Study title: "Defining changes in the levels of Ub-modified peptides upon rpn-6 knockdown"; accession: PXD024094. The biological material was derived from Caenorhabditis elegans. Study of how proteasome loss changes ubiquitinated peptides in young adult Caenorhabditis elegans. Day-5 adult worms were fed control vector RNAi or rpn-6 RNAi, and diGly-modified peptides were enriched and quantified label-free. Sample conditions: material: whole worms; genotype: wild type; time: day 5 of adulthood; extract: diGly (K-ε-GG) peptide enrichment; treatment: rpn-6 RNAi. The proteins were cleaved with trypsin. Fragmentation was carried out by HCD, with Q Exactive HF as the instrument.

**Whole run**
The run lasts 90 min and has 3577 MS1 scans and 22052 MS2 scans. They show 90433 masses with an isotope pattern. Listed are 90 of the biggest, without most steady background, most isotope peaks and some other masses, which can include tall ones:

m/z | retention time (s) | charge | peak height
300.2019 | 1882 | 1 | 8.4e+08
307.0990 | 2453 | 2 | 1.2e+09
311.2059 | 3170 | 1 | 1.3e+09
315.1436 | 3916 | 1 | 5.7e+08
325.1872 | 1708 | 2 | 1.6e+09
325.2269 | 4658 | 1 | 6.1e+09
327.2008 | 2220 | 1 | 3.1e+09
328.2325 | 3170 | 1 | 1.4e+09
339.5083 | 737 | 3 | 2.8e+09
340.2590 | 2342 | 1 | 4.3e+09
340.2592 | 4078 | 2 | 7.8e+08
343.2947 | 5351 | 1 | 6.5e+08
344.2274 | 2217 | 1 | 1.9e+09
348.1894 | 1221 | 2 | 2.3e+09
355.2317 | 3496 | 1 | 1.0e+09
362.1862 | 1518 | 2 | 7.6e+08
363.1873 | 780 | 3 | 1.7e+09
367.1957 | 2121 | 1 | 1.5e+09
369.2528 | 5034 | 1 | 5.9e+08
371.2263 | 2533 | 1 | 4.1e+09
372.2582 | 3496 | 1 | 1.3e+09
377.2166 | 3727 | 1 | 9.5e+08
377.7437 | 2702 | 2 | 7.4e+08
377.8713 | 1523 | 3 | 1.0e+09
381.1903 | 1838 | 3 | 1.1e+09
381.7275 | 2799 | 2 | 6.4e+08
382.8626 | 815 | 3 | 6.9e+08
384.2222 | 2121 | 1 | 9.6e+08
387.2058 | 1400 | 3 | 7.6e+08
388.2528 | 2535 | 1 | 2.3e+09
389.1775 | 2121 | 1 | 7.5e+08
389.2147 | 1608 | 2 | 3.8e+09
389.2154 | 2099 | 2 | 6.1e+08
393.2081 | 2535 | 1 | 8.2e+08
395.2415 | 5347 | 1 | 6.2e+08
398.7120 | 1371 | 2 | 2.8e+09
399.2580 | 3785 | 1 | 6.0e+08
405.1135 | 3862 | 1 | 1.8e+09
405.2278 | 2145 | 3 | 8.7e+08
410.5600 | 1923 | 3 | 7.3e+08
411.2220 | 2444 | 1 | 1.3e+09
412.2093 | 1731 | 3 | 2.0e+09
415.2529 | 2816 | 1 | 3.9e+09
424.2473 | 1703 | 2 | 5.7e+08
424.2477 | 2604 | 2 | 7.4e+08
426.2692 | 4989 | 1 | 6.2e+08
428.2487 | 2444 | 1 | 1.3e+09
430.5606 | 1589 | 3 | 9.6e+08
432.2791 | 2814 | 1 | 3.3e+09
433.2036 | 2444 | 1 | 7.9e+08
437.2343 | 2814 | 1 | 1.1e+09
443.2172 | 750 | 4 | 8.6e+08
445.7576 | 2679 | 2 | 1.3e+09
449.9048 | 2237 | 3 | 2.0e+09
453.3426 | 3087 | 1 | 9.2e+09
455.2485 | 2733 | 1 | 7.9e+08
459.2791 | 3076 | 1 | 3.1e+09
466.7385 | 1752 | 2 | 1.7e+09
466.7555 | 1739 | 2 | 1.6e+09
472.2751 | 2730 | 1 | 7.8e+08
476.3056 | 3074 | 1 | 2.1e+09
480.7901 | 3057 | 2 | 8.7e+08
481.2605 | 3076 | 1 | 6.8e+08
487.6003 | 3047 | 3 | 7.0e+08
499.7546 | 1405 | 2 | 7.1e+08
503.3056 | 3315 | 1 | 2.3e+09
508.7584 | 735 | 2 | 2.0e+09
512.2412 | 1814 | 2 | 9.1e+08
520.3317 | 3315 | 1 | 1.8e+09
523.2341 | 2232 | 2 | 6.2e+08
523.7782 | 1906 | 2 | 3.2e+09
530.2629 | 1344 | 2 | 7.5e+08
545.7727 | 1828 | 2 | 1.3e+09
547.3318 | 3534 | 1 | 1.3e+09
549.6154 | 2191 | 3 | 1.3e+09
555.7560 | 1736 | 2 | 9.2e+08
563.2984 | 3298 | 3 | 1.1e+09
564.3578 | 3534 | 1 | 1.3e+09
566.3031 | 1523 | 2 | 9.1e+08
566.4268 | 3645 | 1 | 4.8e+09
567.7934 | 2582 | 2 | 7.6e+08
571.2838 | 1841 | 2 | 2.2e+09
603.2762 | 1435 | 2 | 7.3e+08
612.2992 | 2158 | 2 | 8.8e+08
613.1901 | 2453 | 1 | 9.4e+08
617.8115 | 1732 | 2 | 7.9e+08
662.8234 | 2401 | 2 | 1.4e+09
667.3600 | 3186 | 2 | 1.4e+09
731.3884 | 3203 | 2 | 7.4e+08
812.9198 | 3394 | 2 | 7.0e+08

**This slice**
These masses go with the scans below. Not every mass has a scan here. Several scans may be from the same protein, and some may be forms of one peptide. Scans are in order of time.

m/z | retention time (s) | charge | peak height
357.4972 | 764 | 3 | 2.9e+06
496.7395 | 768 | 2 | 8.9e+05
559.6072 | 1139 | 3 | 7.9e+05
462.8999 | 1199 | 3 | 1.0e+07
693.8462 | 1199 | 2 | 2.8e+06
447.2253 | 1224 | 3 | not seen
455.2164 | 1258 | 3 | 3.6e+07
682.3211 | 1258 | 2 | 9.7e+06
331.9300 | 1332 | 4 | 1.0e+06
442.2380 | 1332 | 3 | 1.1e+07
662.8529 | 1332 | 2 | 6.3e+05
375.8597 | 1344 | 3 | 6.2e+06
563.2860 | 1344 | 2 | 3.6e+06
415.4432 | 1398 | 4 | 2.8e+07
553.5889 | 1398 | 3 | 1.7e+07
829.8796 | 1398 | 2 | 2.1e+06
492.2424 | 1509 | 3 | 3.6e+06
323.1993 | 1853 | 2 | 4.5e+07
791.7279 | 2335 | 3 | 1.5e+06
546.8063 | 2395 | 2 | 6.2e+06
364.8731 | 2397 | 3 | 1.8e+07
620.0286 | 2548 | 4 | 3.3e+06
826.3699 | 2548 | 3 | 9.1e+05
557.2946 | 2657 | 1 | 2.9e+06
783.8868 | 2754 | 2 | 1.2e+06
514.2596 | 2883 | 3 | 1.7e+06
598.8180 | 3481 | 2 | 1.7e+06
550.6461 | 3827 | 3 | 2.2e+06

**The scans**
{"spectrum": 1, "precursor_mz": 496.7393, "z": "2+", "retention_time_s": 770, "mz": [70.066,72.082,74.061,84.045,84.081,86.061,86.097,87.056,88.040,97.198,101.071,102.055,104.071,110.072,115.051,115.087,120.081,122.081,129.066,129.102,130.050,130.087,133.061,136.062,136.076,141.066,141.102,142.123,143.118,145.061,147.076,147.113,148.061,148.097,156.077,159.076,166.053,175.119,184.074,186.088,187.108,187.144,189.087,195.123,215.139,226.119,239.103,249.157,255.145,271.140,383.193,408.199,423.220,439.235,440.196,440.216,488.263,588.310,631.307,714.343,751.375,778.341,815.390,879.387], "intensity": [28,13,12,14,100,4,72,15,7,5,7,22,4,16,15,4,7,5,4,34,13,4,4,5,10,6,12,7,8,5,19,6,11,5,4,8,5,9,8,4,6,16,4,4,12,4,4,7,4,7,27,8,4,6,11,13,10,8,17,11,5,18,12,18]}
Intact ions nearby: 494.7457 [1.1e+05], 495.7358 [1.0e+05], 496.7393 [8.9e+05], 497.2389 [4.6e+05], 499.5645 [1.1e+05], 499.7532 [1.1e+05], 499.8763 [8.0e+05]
Interpretation: ITM[Oxidation]DQSGPK, fair
Protein: Heat shock protein hsp-6 (hsp-6, P11141), if the peptide is right
Annotation: 147.11 = y_1, 631.31 = y_6, 778.34 = y_7, 879.39 = y_8, 440.20 = y_8(2+), 215.14 = b_2, 129.10 = y_1-H2O, 130.09 = y_1-NH3, 714.34 = y_7-CH4SO, 815.39 = y_8-CH4SO, 408.20 = y_8-CH4SO(2+), 187.14 = a_2, 70.07 = imm P, 74.06 = imm T, 84.05 = imm Q-NH3, 84.08 = imm K-NH3, 86.10 = imm L/I, 88.04 = imm D, 101.07 = imm Q

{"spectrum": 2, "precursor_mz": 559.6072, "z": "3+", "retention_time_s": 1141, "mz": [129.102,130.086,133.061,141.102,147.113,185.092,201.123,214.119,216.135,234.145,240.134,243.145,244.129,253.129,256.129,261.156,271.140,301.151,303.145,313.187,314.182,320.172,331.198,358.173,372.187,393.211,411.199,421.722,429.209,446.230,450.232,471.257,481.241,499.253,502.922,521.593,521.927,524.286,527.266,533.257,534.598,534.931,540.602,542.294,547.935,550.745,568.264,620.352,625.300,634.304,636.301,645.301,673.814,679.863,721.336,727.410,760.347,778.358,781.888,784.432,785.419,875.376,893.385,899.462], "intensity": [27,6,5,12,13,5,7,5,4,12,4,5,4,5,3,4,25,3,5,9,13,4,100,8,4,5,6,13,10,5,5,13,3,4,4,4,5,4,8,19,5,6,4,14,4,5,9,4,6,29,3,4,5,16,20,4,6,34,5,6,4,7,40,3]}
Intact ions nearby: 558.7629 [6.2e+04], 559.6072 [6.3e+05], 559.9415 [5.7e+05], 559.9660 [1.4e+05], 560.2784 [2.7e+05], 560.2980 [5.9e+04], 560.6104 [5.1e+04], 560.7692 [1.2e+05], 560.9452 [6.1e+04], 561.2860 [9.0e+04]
Interpretation: AK[GG]DLK[GG]DGSTSDPSK, good
Protein: Matrix-remodeling-associated protein 7 (C30G7.4, Q564Y2)
Annotation: 147.11 = y_1, 234.15 = y_2, 331.20 = y_3, 533.26 = y_5, 634.30 = y_6, 721.34 = y_7, 778.36 = y_8, 893.39 = y_9, 568.26 = y_10(2+), 314.18 = b_2, 429.21 = b_3, 542.29 = b_4, 784.43 = b_5, 899.46 = b_6, 450.23 = b_6(2+), 673.81 = b_11(2+), 129.10 = y_1-H2O, 130.09 = y_1-NH3, 216.14 = y_2-H2O, 313.19 = y_3-H2O, 760.35 = y_8-H2O, 875.38 = y_9-H2O, 411.20 = b_3-H2O, 524.29 = b_4-H2O, 185.09 = internal PS, 358.17 = internal K[GG]D, 471.26 = internal K[GG]DL

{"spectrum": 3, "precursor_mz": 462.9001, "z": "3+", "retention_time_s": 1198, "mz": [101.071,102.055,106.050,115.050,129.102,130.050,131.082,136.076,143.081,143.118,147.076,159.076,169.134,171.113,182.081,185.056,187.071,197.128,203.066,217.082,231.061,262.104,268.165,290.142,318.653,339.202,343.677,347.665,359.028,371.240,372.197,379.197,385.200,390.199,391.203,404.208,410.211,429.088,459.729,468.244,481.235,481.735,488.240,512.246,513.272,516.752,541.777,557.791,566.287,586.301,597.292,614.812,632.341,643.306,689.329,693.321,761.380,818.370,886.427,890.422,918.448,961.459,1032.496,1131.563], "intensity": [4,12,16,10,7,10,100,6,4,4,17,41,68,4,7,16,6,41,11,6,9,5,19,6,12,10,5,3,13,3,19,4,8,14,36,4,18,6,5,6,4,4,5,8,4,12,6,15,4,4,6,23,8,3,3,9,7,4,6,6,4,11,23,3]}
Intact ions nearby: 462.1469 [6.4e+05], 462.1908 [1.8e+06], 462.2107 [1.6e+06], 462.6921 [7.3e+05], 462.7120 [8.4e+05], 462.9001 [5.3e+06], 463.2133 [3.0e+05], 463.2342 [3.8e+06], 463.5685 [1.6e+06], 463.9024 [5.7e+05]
Interpretation: SAPVAAEEK[GG]KDQ, good / SAPVAAEEKK[GG]DQ, speculative
Positional isomers that this scan does not fully resolve.
Protein: Reticulon-like protein (ret-1, G5EDI2)
Annotation (best match): 147.08 = y_1, 262.10 = y_2, 390.20 = y_3, 632.34 = y_4, 761.38 = y_5, 890.42 = y_6, 961.46 = y_7, 481.24 = y_7(2+), 1032.50 = y_8, 516.75 = y_8(2+), 1131.56 = y_9, 566.29 = y_9(2+), 614.81 = y_10(2+), 410.21 = y_10(3+), 159.08 = b_2, 130.05 = y_1-NH3, 131.08 = a_2, 268.17 = internal APV, 339.20 = internal APVA, 468.24 = internal PVAAE, 597.29 = internal PVAAEE, 101.07 = imm Q, 102.06 = imm E, 481.74 = y_7(2+) isotope

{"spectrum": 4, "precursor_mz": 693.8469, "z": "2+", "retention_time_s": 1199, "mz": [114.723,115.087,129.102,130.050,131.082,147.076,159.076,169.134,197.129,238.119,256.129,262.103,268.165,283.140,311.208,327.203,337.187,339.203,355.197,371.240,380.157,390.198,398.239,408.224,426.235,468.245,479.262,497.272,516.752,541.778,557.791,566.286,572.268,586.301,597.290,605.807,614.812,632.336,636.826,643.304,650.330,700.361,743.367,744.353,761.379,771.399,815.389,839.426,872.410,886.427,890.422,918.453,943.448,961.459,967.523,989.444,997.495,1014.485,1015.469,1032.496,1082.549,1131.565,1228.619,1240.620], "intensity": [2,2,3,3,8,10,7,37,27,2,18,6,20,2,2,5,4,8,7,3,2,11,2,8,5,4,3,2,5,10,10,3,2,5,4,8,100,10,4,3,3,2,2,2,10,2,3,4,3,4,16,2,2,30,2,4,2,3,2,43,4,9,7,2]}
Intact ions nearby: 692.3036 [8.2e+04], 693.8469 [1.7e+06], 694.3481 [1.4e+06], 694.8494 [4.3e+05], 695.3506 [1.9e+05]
Same neutral mass as scan 3, in a different charge state and at about the same time. Shared peaks include scan 3's y_5, y_6, y_7, y_8, y_8(2+), y_9, y_9(2+) and y_10(2+).
Interpretation: SAPVAAEEK[GG]KDQ, firm
Protein: Reticulon-like protein (ret-1, G5EDI2)
Annotation: 147.08 = y_1, 262.10 = y_2, 390.20 = y_3, 632.34 = y_4, 761.38 = y_5, 890.42 = y_6, 961.46 = y_7, 1032.50 = y_8, 516.75 = y_8(2+), 1131.57 = y_9, 566.29 = y_9(2+), 1228.62 = y_10, 614.81 = y_10(2+), 650.33 = y_11(2+), 159.08 = b_2, 256.13 = b_3, 355.20 = b_4, 426.24 = b_5, 497.27 = b_6, 997.50 = b_9, 1240.62 = b_11, 130.05 = y_1-NH3, 743.37 = y_5-H2O, 744.35 = y_5-NH3, 872.41 = y_6-H2O, 943.45 = y_7-H2O, 1014.49 = y_8-H2O, 1015.47 = y_8-NH3, 605.81 = y_10-H2O(2+), 238.12 = b_3-H2O, 337.19 = b_4-H2O, 408.22 = b_5-H2O, 479.26 = b_6-H2O, 131.08 = a_2, 327.20 = a_4, 398.24 = a_5, 169.13 = internal PV-CO, 197.13 = internal PV, 268.17 = internal APV, 339.20 = internal APVA, 371.24 = internal K[GG]K, 468.25 = internal PVAAE, 572.27 = internal AEEK[GG], 597.29 = internal PVAAEE

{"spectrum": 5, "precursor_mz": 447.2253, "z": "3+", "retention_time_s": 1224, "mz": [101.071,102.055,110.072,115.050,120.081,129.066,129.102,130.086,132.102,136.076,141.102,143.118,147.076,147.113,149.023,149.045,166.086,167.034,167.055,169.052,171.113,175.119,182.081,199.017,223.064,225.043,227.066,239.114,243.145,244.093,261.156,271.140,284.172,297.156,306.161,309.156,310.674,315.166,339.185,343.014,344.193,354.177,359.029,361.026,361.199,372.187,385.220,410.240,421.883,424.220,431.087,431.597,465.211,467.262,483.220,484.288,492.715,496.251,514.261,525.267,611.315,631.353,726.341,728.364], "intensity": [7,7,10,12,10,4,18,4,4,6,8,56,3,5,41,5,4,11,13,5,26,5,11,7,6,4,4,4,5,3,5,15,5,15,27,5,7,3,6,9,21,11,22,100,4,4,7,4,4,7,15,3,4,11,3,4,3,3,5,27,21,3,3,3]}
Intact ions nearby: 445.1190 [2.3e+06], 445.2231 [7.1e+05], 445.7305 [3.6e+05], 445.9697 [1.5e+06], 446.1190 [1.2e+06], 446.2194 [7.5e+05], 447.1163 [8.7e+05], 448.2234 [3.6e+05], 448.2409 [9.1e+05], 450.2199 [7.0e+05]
Interpretation: EK[GG]LQDPETHK at M+1, good
Protein: DUF148 domain-containing protein (CELE_K02B7.3, O45637)
Annotation: 147.11 = y_1, 284.17 = y_2, 385.22 = y_3, 514.26 = y_4, 611.32 = y_5, 306.16 = y_5(2+), 726.34 = y_6, 372.19 = b_2, 728.36 = b_5, 129.10 = y_1-H2O, 130.09 = y_1-NH3, 496.25 = y_4-H2O, 297.16 = y_5-H2O(2+), 354.18 = b_2-H2O, 467.26 = b_3-H2O, 102.06 = a_1, 344.19 = a_2, 465.21 = internal PETH, 484.29 = internal K[GG]LQ, 101.07 = imm Q, 110.07 = imm H

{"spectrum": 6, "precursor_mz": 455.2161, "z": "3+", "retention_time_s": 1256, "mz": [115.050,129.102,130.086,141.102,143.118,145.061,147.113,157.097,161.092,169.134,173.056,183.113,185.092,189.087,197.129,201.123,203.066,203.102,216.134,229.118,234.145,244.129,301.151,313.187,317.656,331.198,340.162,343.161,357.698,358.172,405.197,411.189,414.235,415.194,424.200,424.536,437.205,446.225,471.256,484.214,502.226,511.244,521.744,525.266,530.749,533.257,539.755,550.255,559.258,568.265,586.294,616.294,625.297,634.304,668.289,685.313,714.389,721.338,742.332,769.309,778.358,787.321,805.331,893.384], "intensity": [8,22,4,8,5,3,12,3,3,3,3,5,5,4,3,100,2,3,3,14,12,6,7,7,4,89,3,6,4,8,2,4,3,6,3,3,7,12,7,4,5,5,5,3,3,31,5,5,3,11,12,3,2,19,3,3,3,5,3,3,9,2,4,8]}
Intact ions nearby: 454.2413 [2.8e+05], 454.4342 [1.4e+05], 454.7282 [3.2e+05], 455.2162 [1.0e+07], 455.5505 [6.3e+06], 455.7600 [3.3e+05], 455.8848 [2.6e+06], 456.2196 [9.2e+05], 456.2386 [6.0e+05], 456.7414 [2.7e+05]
Compared with scan 2, this peptide measures about 313.17 Da lighter. Recurring here: scan 2's y_2, y_3, y_5, y_6, y_7, y_8, y_9 and y_10(2+). Moved by the same mass: that scan's b_4 to 229.12 (b_2 here), b_5 to 471.26 (b_3 here).
Interpretation: DLK[GG]DGSTSDPSK, firm
Protein: Matrix-remodeling-associated protein 7 (C30G7.4, Q564Y2)
Annotation: 147.11 = y_1, 234.15 = y_2, 331.20 = y_3, 446.23 = y_4, 533.26 = y_5, 634.30 = y_6, 317.66 = y_6(2+), 721.34 = y_7, 778.36 = y_8, 893.38 = y_9, 568.27 = y_10(2+), 229.12 = b_2, 471.26 = b_3, 129.10 = y_1-H2O, 130.09 = y_1-NH3, 216.13 = y_2-H2O, 313.19 = y_3-H2O, 157.10 = y_3-H2O(2+), 616.29 = y_6-H2O, 559.26 = y_10-H2O(2+), 625.30 = b_5-H2O, 201.12 = a_2, 145.06 = internal GS, 161.09 = internal ST-CO, 173.06 = internal DG, 185.09 = internal PS, 189.09 = internal ST, 203.07 = internal SD, 358.17 = internal K[GG]D, 415.19 = internal K[GG]DG, 502.23 = internal K[GG]DGS

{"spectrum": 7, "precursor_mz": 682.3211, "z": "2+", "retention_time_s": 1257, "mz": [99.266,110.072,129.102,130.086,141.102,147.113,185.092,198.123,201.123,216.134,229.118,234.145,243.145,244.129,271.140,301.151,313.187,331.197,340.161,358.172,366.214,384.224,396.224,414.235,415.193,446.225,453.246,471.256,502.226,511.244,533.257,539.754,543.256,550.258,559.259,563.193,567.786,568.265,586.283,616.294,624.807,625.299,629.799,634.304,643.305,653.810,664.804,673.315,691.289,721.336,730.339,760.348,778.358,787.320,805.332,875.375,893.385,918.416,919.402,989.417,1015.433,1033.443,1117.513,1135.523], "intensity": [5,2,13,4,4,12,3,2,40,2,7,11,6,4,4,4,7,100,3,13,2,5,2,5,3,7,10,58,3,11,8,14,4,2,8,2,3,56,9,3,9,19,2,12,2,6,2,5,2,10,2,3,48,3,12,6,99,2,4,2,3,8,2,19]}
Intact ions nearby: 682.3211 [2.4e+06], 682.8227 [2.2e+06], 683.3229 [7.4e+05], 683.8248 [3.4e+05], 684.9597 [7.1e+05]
Same neutral mass as scan 6, at another charge and at about the same time. Recurring here: that scan's y_3, y_4, y_5, y_6, y_7, y_8, y_9 and y_10(2+).
Interpretation: DLK[GG]DGSTSDPSK, firm
Protein: Matrix-remodeling-associated protein 7 (C30G7.4, Q564Y2)
Annotation: 147.11 = y_1, 234.15 = y_2, 331.20 = y_3, 446.23 = y_4, 533.26 = y_5, 634.30 = y_6, 721.34 = y_7, 778.36 = y_8, 893.39 = y_9, 1135.52 = y_10, 568.27 = y_10(2+), 624.81 = y_11(2+), 229.12 = b_2, 471.26 = b_3, 586.28 = b_4, 643.31 = b_5, 730.34 = b_6, 918.42 = b_8, 1033.44 = b_9, 129.10 = y_1-H2O, 130.09 = y_1-NH3, 216.13 = y_2-H2O, 313.19 = y_3-H2O, 616.29 = y_6-H2O, 760.35 = y_8-H2O, 875.38 = y_9-H2O, 1117.51 = y_10-H2O, 559.26 = y_10-H2O(2+), 453.25 = b_3-H2O, 625.30 = b_5-H2O, 1015.43 = b_9-H2O, 201.12 = a_2, 673.32 = prec-H2O(2+), 185.09 = internal PS, 358.17 = internal K[GG]D, 415.19 = internal K[GG]DG, 502.23 = internal K[GG]DGS

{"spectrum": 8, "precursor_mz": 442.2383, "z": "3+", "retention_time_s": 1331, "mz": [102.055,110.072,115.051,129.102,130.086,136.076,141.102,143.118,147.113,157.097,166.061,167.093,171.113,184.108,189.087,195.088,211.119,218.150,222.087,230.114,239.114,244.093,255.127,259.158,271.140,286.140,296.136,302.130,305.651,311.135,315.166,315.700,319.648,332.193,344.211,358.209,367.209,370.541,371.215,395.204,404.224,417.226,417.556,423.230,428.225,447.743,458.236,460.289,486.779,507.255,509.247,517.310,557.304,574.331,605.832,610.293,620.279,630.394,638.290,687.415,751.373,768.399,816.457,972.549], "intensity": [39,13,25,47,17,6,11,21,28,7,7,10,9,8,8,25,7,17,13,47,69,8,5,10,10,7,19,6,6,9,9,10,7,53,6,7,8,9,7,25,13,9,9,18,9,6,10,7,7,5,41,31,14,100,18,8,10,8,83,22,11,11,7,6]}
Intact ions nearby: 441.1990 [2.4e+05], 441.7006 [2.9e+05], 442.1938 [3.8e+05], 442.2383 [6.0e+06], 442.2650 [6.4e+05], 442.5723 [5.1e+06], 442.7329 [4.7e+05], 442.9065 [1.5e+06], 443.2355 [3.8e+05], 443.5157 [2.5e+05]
Interpretation: THGVNELK[GG]NAK, firm
Protein: Large ribosomal subunit protein eL15 (rpl-15, P91374)
Annotation: 147.11 = y_1, 218.15 = y_2, 332.19 = y_3, 574.33 = y_4, 687.42 = y_5, 344.21 = y_5(2+), 816.46 = y_6, 239.11 = b_2, 296.14 = b_3, 395.20 = b_4, 509.25 = b_5, 255.13 = b_5(2+), 638.29 = b_6, 319.65 = b_6(2+), 751.37 = b_7, 129.10 = y_1-H2O, 130.09 = y_1-NH3, 315.17 = y_3-NH3, 557.30 = y_4-NH3, 620.28 = b_6-H2O, 311.14 = b_6-NH3(2+), 211.12 = a_2, 367.21 = a_4, 610.29 = a_6, 157.10 = internal GV, 167.09 = internal HG-CO, 195.09 = internal HG, 244.09 = internal NE, 271.14 = internal GVN, 428.23 = internal K[GG]NA, 102.06 = imm E, 110.07 = imm H

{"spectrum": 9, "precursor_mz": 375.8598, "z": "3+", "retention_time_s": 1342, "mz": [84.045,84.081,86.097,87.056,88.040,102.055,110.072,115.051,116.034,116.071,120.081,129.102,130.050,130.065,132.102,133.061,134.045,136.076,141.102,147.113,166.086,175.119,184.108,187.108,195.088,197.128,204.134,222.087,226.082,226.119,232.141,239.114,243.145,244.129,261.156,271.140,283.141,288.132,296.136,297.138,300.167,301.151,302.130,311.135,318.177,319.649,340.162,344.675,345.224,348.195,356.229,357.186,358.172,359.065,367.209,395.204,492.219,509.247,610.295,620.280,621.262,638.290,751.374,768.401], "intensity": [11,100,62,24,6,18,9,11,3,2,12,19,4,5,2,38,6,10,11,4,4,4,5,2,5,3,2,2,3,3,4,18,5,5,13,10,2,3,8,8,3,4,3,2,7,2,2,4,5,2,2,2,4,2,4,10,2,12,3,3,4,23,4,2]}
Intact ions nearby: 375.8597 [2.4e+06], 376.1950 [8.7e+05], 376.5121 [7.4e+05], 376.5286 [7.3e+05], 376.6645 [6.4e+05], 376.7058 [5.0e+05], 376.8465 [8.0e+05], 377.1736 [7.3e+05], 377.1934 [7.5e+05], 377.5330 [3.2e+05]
Against scan 8, this peptide measures about 199.14 Da lighter. Shared peaks include scan 8's b_2, b_3, b_4, b_5, b_6, b_6(2+) and b_7. Moved by the same mass: scan 8's y_3 to 133.06 (y_1 here).
Interpretation: THGVNELK[GG]N, firm
Protein: Large ribosomal subunit protein eL15 (rpl-15, P91374)
Annotation: 133.06 = y_1, 239.11 = b_2, 296.14 = b_3, 395.20 = b_4, 509.25 = b_5, 638.29 = b_6, 319.65 = b_6(2+), 751.37 = b_7, 115.05 = y_1-H2O, 116.03 = y_1-NH3, 358.17 = y_2-NH3, 357.19 = y_5-H2O(2+), 492.22 = b_5-NH3, 620.28 = b_6-H2O, 621.26 = b_6-NH3, 311.14 = b_6-NH3(2+), 367.21 = a_4, 610.30 = a_6, 271.14 = internal GVN, 84.05 = imm E-H2O, 86.10 = imm L/I, 87.06 = imm N, 102.06 = imm E, 110.07 = imm H

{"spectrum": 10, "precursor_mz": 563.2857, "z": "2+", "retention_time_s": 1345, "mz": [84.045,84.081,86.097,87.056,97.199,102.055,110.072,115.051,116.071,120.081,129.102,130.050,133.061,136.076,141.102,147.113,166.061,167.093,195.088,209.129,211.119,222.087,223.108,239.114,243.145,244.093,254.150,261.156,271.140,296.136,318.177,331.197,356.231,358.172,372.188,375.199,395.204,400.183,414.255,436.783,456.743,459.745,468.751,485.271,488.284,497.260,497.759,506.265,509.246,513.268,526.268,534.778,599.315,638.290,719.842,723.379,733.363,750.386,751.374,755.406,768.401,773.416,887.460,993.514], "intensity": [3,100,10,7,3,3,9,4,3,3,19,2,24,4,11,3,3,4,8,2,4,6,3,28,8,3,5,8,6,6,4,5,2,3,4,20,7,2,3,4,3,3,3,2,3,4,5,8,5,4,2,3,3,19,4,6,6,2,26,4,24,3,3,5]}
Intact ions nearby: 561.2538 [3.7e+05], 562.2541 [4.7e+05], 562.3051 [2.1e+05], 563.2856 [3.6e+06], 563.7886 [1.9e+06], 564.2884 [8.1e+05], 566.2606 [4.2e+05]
The same neutral mass as scan 9, at another charge and at about the same time. Recurring here: that scan's b_2, b_3, b_4, b_5, b_6, b_7 and y_1.
Interpretation: THGVNELK[GG]N, firm
Protein: Large ribosomal subunit protein eL15 (rpl-15, P91374)
Annotation: 133.06 = y_1, 375.20 = y_2, 488.28 = y_3, 887.46 = y_7, 239.11 = b_2, 296.14 = b_3, 395.20 = b_4, 509.25 = b_5, 638.29 = b_6, 751.37 = b_7, 993.51 = b_8, 497.26 = b_8(2+), 115.05 = y_1-H2O, 358.17 = y_2-NH3, 599.32 = y_4-H2O, 733.36 = b_7-H2O, 211.12 = a_2, 723.38 = a_7, 271.14 = internal GVN, 400.18 = internal GVNE, 485.27 = internal ELK[GG], 84.05 = imm E-H2O, 86.10 = imm L/I, 87.06 = imm N, 102.06 = imm E, 110.07 = imm H, 497.76 = b_8(2+) isotope

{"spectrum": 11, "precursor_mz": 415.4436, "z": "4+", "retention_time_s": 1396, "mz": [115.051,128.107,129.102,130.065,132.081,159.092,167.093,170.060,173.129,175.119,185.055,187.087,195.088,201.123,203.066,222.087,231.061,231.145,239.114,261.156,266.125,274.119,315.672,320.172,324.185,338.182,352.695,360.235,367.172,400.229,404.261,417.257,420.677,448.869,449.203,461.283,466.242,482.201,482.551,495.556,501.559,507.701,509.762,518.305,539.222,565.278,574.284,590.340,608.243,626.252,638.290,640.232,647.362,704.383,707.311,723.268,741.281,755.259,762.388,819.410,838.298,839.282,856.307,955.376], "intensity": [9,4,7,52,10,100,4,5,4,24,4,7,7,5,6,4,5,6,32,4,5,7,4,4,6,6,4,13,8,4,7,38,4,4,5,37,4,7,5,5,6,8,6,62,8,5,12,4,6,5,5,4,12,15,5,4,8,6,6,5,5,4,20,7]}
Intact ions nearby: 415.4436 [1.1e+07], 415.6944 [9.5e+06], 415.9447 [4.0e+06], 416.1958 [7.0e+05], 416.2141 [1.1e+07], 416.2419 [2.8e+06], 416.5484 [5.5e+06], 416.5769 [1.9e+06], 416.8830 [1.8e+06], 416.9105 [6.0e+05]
Interpretation: VTHQDGSDDWTK[GG]R, firm
Protein: Uncharacterized protein (CELE_F54C9.7, Q20756)
Annotation: 175.12 = y_1, 417.26 = y_2, 518.31 = y_3, 704.38 = y_4, 352.70 = y_4(2+), 819.41 = y_5, 201.12 = b_2, 338.18 = b_3, 466.24 = b_4, 638.29 = b_6, 420.68 = b_8(2+), 955.38 = b_9, 495.56 = b_12(3+), 400.23 = y_2-NH3, 320.17 = b_3-H2O, 707.31 = b_7-H2O, 173.13 = a_2, 185.06 = internal SD-H2O, 203.07 = internal SD, 231.06 = internal DD, 239.11 = internal TH, 266.13 = internal HQ, 367.17 = internal THQ, 482.20 = internal THQD, 159.09 = imm W

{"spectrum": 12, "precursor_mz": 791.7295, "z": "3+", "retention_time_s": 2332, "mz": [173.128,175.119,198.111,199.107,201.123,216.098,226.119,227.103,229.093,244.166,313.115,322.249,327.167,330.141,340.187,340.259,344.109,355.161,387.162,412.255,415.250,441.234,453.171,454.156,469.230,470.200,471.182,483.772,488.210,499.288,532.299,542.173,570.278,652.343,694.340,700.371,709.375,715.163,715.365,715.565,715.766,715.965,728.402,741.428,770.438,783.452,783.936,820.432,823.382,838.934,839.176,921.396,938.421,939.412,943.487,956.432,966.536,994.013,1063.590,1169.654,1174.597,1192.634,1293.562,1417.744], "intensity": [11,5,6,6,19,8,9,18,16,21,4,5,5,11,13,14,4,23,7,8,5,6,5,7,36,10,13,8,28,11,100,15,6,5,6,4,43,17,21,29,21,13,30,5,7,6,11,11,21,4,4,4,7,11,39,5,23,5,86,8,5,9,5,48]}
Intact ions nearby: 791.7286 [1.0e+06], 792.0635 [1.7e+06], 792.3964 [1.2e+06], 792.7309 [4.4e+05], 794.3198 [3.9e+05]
Interpretation: SANNTPELEPGAEPPQK[GG]SPAPK, good
Protein: Intersectin-1 (itsn-1, A0A0K3AS36)
Annotation: 244.17 = y_2, 412.26 = y_4, 499.29 = y_5, 741.43 = y_6, 966.54 = y_8, 483.77 = y_8(2+), 1063.59 = y_9, 532.30 = y_9(2+), 1192.63 = y_10, 1417.74 = y_13, 709.38 = y_13(2+), 943.49 = y_17(2+), 994.01 = y_18(2+), 387.16 = b_4, 488.21 = b_5, 956.43 = b_9, 700.37 = y_13-H2O(2+), 470.20 = b_5-H2O, 471.18 = b_5-NH3, 938.42 = b_9-H2O, 939.41 = b_9-NH3, 1293.56 = b_13-NH3, 199.11 = internal TP, 216.10 = internal NT, 226.12 = internal PQ, 227.10 = internal PE, 229.09 = internal NN, 330.14 = internal NNT, 340.19 = internal PEL, 355.16 = internal EPGA, 441.23 = internal TPEL, 469.23 = internal PELE, 652.34 = internal PPQK[GG]S

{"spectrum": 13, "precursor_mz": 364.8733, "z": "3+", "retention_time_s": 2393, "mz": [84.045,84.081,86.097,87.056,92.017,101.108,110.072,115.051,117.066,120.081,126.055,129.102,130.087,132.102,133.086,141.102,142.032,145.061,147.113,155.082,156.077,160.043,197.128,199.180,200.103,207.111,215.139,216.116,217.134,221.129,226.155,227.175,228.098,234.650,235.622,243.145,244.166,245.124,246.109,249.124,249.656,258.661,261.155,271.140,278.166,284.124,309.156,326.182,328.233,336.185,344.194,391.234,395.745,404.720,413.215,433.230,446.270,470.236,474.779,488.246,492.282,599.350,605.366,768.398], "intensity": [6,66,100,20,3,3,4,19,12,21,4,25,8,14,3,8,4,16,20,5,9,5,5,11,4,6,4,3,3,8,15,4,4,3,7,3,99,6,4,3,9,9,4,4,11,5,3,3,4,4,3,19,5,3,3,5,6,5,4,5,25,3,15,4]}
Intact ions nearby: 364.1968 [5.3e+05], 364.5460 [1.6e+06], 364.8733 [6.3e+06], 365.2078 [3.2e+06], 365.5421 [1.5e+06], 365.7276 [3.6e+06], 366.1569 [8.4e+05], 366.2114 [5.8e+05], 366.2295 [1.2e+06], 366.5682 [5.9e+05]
Interpretation: SGTK[GG]ITFPK, firm
Protein: DnaJ homolog subfamily B member 13 (dnj-13, Q20774)
Annotation: 147.11 = y_1, 244.17 = y_2, 391.23 = y_3, 492.28 = y_4, 605.37 = y_5, 474.78 = y_7(2+), 145.06 = b_2, 246.11 = b_3, 488.25 = b_4, 129.10 = y_1-H2O, 130.09 = y_1-NH3, 226.16 = y_2-H2O, 228.10 = b_3-H2O, 470.24 = b_4-H2O, 235.62 = b_4-H2O(2+), 117.07 = a_2, 197.13 = internal IT-H2O, 215.14 = internal IT, 221.13 = internal TF-CO, 249.12 = internal TF, 326.18 = internal TK[GG]-H2O, 344.19 = internal TK[GG], 84.08 = imm K-NH3, 86.10 = imm L/I, 101.11 = imm K, 120.08 = imm F

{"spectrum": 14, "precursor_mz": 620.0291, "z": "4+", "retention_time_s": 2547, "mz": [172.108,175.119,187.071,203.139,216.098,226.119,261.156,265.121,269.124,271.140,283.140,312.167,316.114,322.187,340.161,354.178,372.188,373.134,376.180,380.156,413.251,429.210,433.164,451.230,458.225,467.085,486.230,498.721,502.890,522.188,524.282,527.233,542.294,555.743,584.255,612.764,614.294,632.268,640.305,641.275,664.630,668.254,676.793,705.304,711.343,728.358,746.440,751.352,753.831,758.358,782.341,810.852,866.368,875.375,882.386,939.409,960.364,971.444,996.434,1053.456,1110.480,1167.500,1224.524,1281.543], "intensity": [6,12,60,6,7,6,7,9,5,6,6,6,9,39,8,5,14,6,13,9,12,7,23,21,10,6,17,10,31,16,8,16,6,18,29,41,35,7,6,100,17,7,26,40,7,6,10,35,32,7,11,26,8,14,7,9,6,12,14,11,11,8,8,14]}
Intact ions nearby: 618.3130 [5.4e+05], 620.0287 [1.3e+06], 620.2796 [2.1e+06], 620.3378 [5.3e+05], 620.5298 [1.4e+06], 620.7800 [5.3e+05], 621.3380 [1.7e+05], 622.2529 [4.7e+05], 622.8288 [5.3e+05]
Interpretation: GEEGLK[GG]EGGPGAGGGGGGGMHYEFR, firm
Protein: DnaJ homolog subfamily B member 13 (dnj-13, Q20774)
Annotation: 175.12 = y_1, 322.19 = y_2, 451.23 = y_3, 226.12 = y_3(2+), 614.29 = y_4, 751.35 = y_5, 376.18 = y_5(2+), 882.39 = y_6, 939.41 = y_7, 996.43 = y_8, 498.72 = y_8(2+), 1053.46 = y_9, 527.23 = y_9(2+), 1110.48 = y_10, 555.74 = y_10(2+), 1167.50 = y_11, 584.26 = y_11(2+), 1224.52 = y_12, 612.76 = y_12(2+), 1281.54 = y_13, 641.28 = y_13(2+), 676.79 = y_14(2+), 705.30 = y_15(2+), 753.83 = y_16(2+), 502.89 = y_16(3+), 782.34 = y_17(2+), 810.85 = y_18(2+), 875.38 = y_19(2+), 664.63 = y_20(3+), 187.07 = b_2, 316.11 = b_3, 373.13 = b_4, 728.36 = b_6, 971.44 = b_9, 486.23 = b_9(2+), 632.27 = y_13-H2O(2+), 866.37 = y_19-H2O(2+), 269.12 = internal GGPG, 283.14 = internal GPGA, 340.16 = internal PGAGG, 354.18 = internal K[GG]E-H2O, 372.19 = internal K[GG]E, 413.25 = internal GLK[GG], 429.21 = internal K[GG]EG, 542.29 = internal EGLK[GG]

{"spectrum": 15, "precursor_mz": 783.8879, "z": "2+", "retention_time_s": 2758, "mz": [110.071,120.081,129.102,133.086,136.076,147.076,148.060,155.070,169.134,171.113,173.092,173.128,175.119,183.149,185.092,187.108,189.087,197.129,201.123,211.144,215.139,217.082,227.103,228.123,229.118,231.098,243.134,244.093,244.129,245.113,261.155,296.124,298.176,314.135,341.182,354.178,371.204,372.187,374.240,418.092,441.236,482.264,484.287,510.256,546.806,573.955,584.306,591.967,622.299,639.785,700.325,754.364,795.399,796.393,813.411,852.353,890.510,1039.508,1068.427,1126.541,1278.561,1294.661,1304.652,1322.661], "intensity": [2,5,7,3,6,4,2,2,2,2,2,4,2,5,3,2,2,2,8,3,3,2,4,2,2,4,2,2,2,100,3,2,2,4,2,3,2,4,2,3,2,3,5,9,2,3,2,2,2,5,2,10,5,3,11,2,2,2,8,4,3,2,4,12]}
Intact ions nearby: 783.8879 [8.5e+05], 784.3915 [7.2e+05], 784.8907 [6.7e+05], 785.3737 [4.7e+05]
Interpretation: EAEK[GG]QLPESPVPE, firm
Protein: Reticulon-like protein (ret-1, G5EDI2)
Annotation: 148.06 = y_1, 245.11 = y_2, 441.24 = y_4, 754.36 = y_7, 700.33 = b_5, 813.41 = b_6, 1039.51 = b_8, 1126.54 = b_9, 1322.66 = b_11, 227.10 = y_2-H2O, 510.26 = y_5-H2O, 795.40 = b_6-H2O, 796.39 = b_6-NH3, 1304.65 = b_11-H2O, 173.09 = a_2, 1294.66 = a_11, 169.13 = internal PV-CO, 183.15 = internal LP-CO, 185.09 = internal SP, 189.09 = internal ES-CO, 197.13 = internal PV, 211.14 = internal LP, 217.08 = internal ES, 296.12 = internal PES-H2O, 314.14 = internal PES, 354.18 = internal EK[GG]-H2O, 371.20 = internal K[GG]Q, 372.19 = internal EK[GG], 484.29 = internal K[GG]QL

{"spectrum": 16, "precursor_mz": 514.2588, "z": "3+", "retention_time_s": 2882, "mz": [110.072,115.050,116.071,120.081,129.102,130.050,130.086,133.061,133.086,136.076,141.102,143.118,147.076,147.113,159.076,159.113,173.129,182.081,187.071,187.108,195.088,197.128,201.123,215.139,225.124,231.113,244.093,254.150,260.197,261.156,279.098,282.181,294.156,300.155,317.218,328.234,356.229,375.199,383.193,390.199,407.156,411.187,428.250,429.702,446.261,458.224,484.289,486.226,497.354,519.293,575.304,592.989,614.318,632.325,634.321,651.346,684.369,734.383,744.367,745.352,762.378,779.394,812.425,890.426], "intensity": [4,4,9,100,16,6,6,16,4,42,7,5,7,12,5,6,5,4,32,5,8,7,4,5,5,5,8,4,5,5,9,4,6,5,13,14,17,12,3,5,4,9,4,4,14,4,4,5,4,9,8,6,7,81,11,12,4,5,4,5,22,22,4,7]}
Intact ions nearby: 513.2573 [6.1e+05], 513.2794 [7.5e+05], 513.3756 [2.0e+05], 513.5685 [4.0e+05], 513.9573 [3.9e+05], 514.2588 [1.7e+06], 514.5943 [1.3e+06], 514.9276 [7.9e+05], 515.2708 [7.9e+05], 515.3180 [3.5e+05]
Interpretation: K[GG]IYDQFGEEGLK, firm
Protein: DnaJ homolog subfamily B member 13 (dnj-13, Q20774)
Annotation: 147.11 = y_1, 260.20 = y_2, 317.22 = y_3, 159.11 = y_3(2+), 446.26 = y_4, 575.30 = y_5, 632.33 = y_6, 779.39 = y_7, 390.20 = y_7(2+), 356.23 = b_2, 519.29 = b_3, 634.32 = b_4, 762.38 = b_5, 129.10 = y_1-H2O, 130.09 = y_1-NH3, 428.25 = y_4-H2O, 614.32 = y_6-H2O, 890.43 = y_8-NH3, 744.37 = b_5-H2O, 745.35 = b_5-NH3, 328.23 = a_2, 734.38 = a_5, 159.08 = internal GE-CO, 187.07 = internal GE, 244.09 = internal DQ, 279.10 = internal YD, 300.16 = internal EGL, 407.16 = internal YDQ, 120.08 = imm F, 136.08 = imm Y

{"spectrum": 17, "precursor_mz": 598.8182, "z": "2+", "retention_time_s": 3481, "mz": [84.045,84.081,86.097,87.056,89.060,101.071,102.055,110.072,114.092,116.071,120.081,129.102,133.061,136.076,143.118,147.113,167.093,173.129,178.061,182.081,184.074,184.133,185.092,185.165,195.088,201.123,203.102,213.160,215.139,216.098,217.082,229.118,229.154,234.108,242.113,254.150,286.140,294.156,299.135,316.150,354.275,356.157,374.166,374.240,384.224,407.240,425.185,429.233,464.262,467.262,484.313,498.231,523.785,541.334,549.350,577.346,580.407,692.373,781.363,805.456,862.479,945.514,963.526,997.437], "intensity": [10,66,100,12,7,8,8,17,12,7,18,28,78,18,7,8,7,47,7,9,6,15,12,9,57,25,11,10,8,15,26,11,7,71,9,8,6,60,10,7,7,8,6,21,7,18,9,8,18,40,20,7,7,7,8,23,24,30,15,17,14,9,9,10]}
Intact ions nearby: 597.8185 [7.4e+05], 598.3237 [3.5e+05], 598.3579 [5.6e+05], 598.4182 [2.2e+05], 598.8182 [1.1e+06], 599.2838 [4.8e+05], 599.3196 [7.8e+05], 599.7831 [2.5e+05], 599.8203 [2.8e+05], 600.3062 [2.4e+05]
Interpretation: GHVIGIDLGTTN, firm
Protein: Heat shock protein hsp-6 (hsp-6, P11141)
Annotation: 133.06 = y_1, 234.11 = y_2, 195.09 = b_2, 294.16 = b_3, 407.24 = b_4, 464.26 = b_5, 577.35 = b_6, 692.37 = b_7, 805.46 = b_8, 862.48 = b_9, 963.53 = b_10, 216.10 = y_2-H2O, 217.08 = y_2-NH3, 374.17 = y_4-H2O, 945.51 = b_10-H2O, 523.79 = b_11-H2O(2+), 167.09 = a_2, 549.35 = a_6, 185.09 = internal TT-H2O, 185.17 = internal VI-CO, 201.12 = internal ID-CO, 203.10 = internal TT, 213.16 = internal VI, 229.12 = internal ID, 286.14 = internal GID, 86.10 = imm L/I, 87.06 = imm N, 110.07 = imm H

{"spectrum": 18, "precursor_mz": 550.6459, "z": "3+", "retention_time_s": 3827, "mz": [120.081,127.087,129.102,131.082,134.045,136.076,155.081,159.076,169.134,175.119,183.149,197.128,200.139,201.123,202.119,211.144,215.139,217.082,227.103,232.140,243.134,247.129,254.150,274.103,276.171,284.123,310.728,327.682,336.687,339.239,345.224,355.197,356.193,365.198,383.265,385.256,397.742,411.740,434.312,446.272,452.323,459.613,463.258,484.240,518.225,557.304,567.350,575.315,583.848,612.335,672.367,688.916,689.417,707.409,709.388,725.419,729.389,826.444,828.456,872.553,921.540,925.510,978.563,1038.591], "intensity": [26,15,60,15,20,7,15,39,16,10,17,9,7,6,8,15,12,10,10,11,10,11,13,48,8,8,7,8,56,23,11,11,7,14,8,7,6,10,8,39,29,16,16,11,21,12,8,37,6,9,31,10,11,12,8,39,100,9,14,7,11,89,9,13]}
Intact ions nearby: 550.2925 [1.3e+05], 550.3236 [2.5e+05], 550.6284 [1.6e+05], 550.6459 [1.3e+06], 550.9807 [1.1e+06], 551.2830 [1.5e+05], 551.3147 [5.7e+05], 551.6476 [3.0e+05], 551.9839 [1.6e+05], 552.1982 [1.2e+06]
Interpretation: TGDPIKIPVGPETLGR, firm
Protein: ATP synthase subunit beta, mitochondrial (atp-2, P46561)
Annotation: 175.12 = y_1, 232.14 = y_2, 345.22 = y_3, 446.27 = y_4, 575.32 = y_5, 672.37 = y_6, 336.69 = y_6(2+), 729.39 = y_7, 365.20 = y_7(2+), 828.46 = y_8, 925.51 = y_9, 463.26 = y_9(2+), 1038.59 = y_10, 583.85 = y_11(2+), 688.92 = y_13(2+), 459.61 = y_13(3+), 159.08 = b_2, 274.10 = b_3, 484.24 = b_5, 612.34 = b_6, 725.42 = b_7, 411.74 = b_8(2+), 921.54 = b_9, 978.56 = b_10, 557.30 = y_5-H2O, 327.68 = y_6-H2O(2+), 356.19 = y_7-H2O(2+), 707.41 = b_7-H2O, 131.08 = a_2, 127.09 = internal GP-CO, 155.08 = internal GP, 169.13 = internal PV-CO, 183.15 = internal PI-CO, 197.13 = internal PV, 211.14 = internal PI, 215.14 = internal TL, 227.10 = internal PE, 254.15 = internal PVG, 284.12 = internal GPE, 339.24 = internal PIK, 452.32 = internal PIKI, 689.42 = y_13(2+) isotope

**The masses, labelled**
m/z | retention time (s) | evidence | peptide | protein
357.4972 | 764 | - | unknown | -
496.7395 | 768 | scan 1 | ITM[Oxidation]DQSGPK (uncertain) | hsp-6, if the peptide is right
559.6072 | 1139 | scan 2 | AK[GG]DLK[GG]DGSTSDPSK | C30G7.4
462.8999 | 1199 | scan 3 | SAPVAAEEK[GG]KDQ (site uncertain) | ret-1
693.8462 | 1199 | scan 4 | SAPVAAEEK[GG]KDQ | ret-1
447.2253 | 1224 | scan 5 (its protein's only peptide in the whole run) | EK[GG]LQDPETHK at M+1 | DUF148 domain-containing protein (O45637) (rests on one peptide)
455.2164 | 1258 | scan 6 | DLK[GG]DGSTSDPSK | C30G7.4
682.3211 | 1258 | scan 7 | DLK[GG]DGSTSDPSK | C30G7.4
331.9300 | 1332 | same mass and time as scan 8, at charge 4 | THGVNELK[GG]NAK | rpl-15
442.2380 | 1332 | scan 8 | THGVNELK[GG]NAK | rpl-15
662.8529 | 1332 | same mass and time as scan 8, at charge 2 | THGVNELK[GG]NAK | rpl-15
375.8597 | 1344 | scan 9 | THGVNELK[GG]N | rpl-15
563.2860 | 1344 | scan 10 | THGVNELK[GG]N | rpl-15
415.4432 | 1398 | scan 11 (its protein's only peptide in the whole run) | VTHQDGSDDWTK[GG]R | Uncharacterized protein (Q20756) (rests on one peptide)
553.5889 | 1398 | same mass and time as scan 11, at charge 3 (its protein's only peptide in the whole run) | VTHQDGSDDWTK[GG]R | Uncharacterized protein (Q20756) (rests on one peptide)
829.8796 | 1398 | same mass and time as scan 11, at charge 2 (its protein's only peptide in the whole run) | VTHQDGSDDWTK[GG]R | Uncharacterized protein (Q20756) (rests on one peptide)
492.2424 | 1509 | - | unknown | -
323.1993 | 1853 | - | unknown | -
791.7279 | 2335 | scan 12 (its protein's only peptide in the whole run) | SANNTPELEPGAEPPQK[GG]SPAPK | itsn-1 (rests on one peptide)
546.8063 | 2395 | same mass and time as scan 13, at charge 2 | SGTK[GG]ITFPK | dnj-13
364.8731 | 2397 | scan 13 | SGTK[GG]ITFPK | dnj-13
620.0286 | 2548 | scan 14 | GEEGLK[GG]EGGPGAGGGGGGGMHYEFR | dnj-13
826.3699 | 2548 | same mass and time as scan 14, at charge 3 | GEEGLK[GG]EGGPGAGGGGGGGMHYEFR | dnj-13
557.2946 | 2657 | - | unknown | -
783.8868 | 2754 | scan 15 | EAEK[GG]QLPESPVPE | ret-1
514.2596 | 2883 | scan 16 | K[GG]IYDQFGEEGLK | dnj-13
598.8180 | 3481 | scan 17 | GHVIGIDLGTTN | hsp-6
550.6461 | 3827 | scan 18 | TGDPIKIPVGPETLGR | atp-2

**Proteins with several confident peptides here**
- Scans 2, 6 and 7: 2 peptides of Matrix-remodeling-associated protein 7 (C30G7.4, Q564Y2). These scans cover residues 45-58 of its 112 residues.
- Scans 3, 4 and 15: 2 peptides of Reticulon-like protein (ret-1, G5EDI2). These scans cover residues 2910-2922 and 3292-3303 of its 3303 residues.
- Scans 8, 9 and 10: 2 peptides of Large ribosomal subunit protein eL15 (rpl-15, P91374). These scans cover residues 86-96 of its 204 residues.
- Scans 13, 14 and 16: 3 peptides of DnaJ homolog subfamily B member 13 (dnj-13, Q20774). These scans cover residues 62-92 and 207-215 of its 331 residues.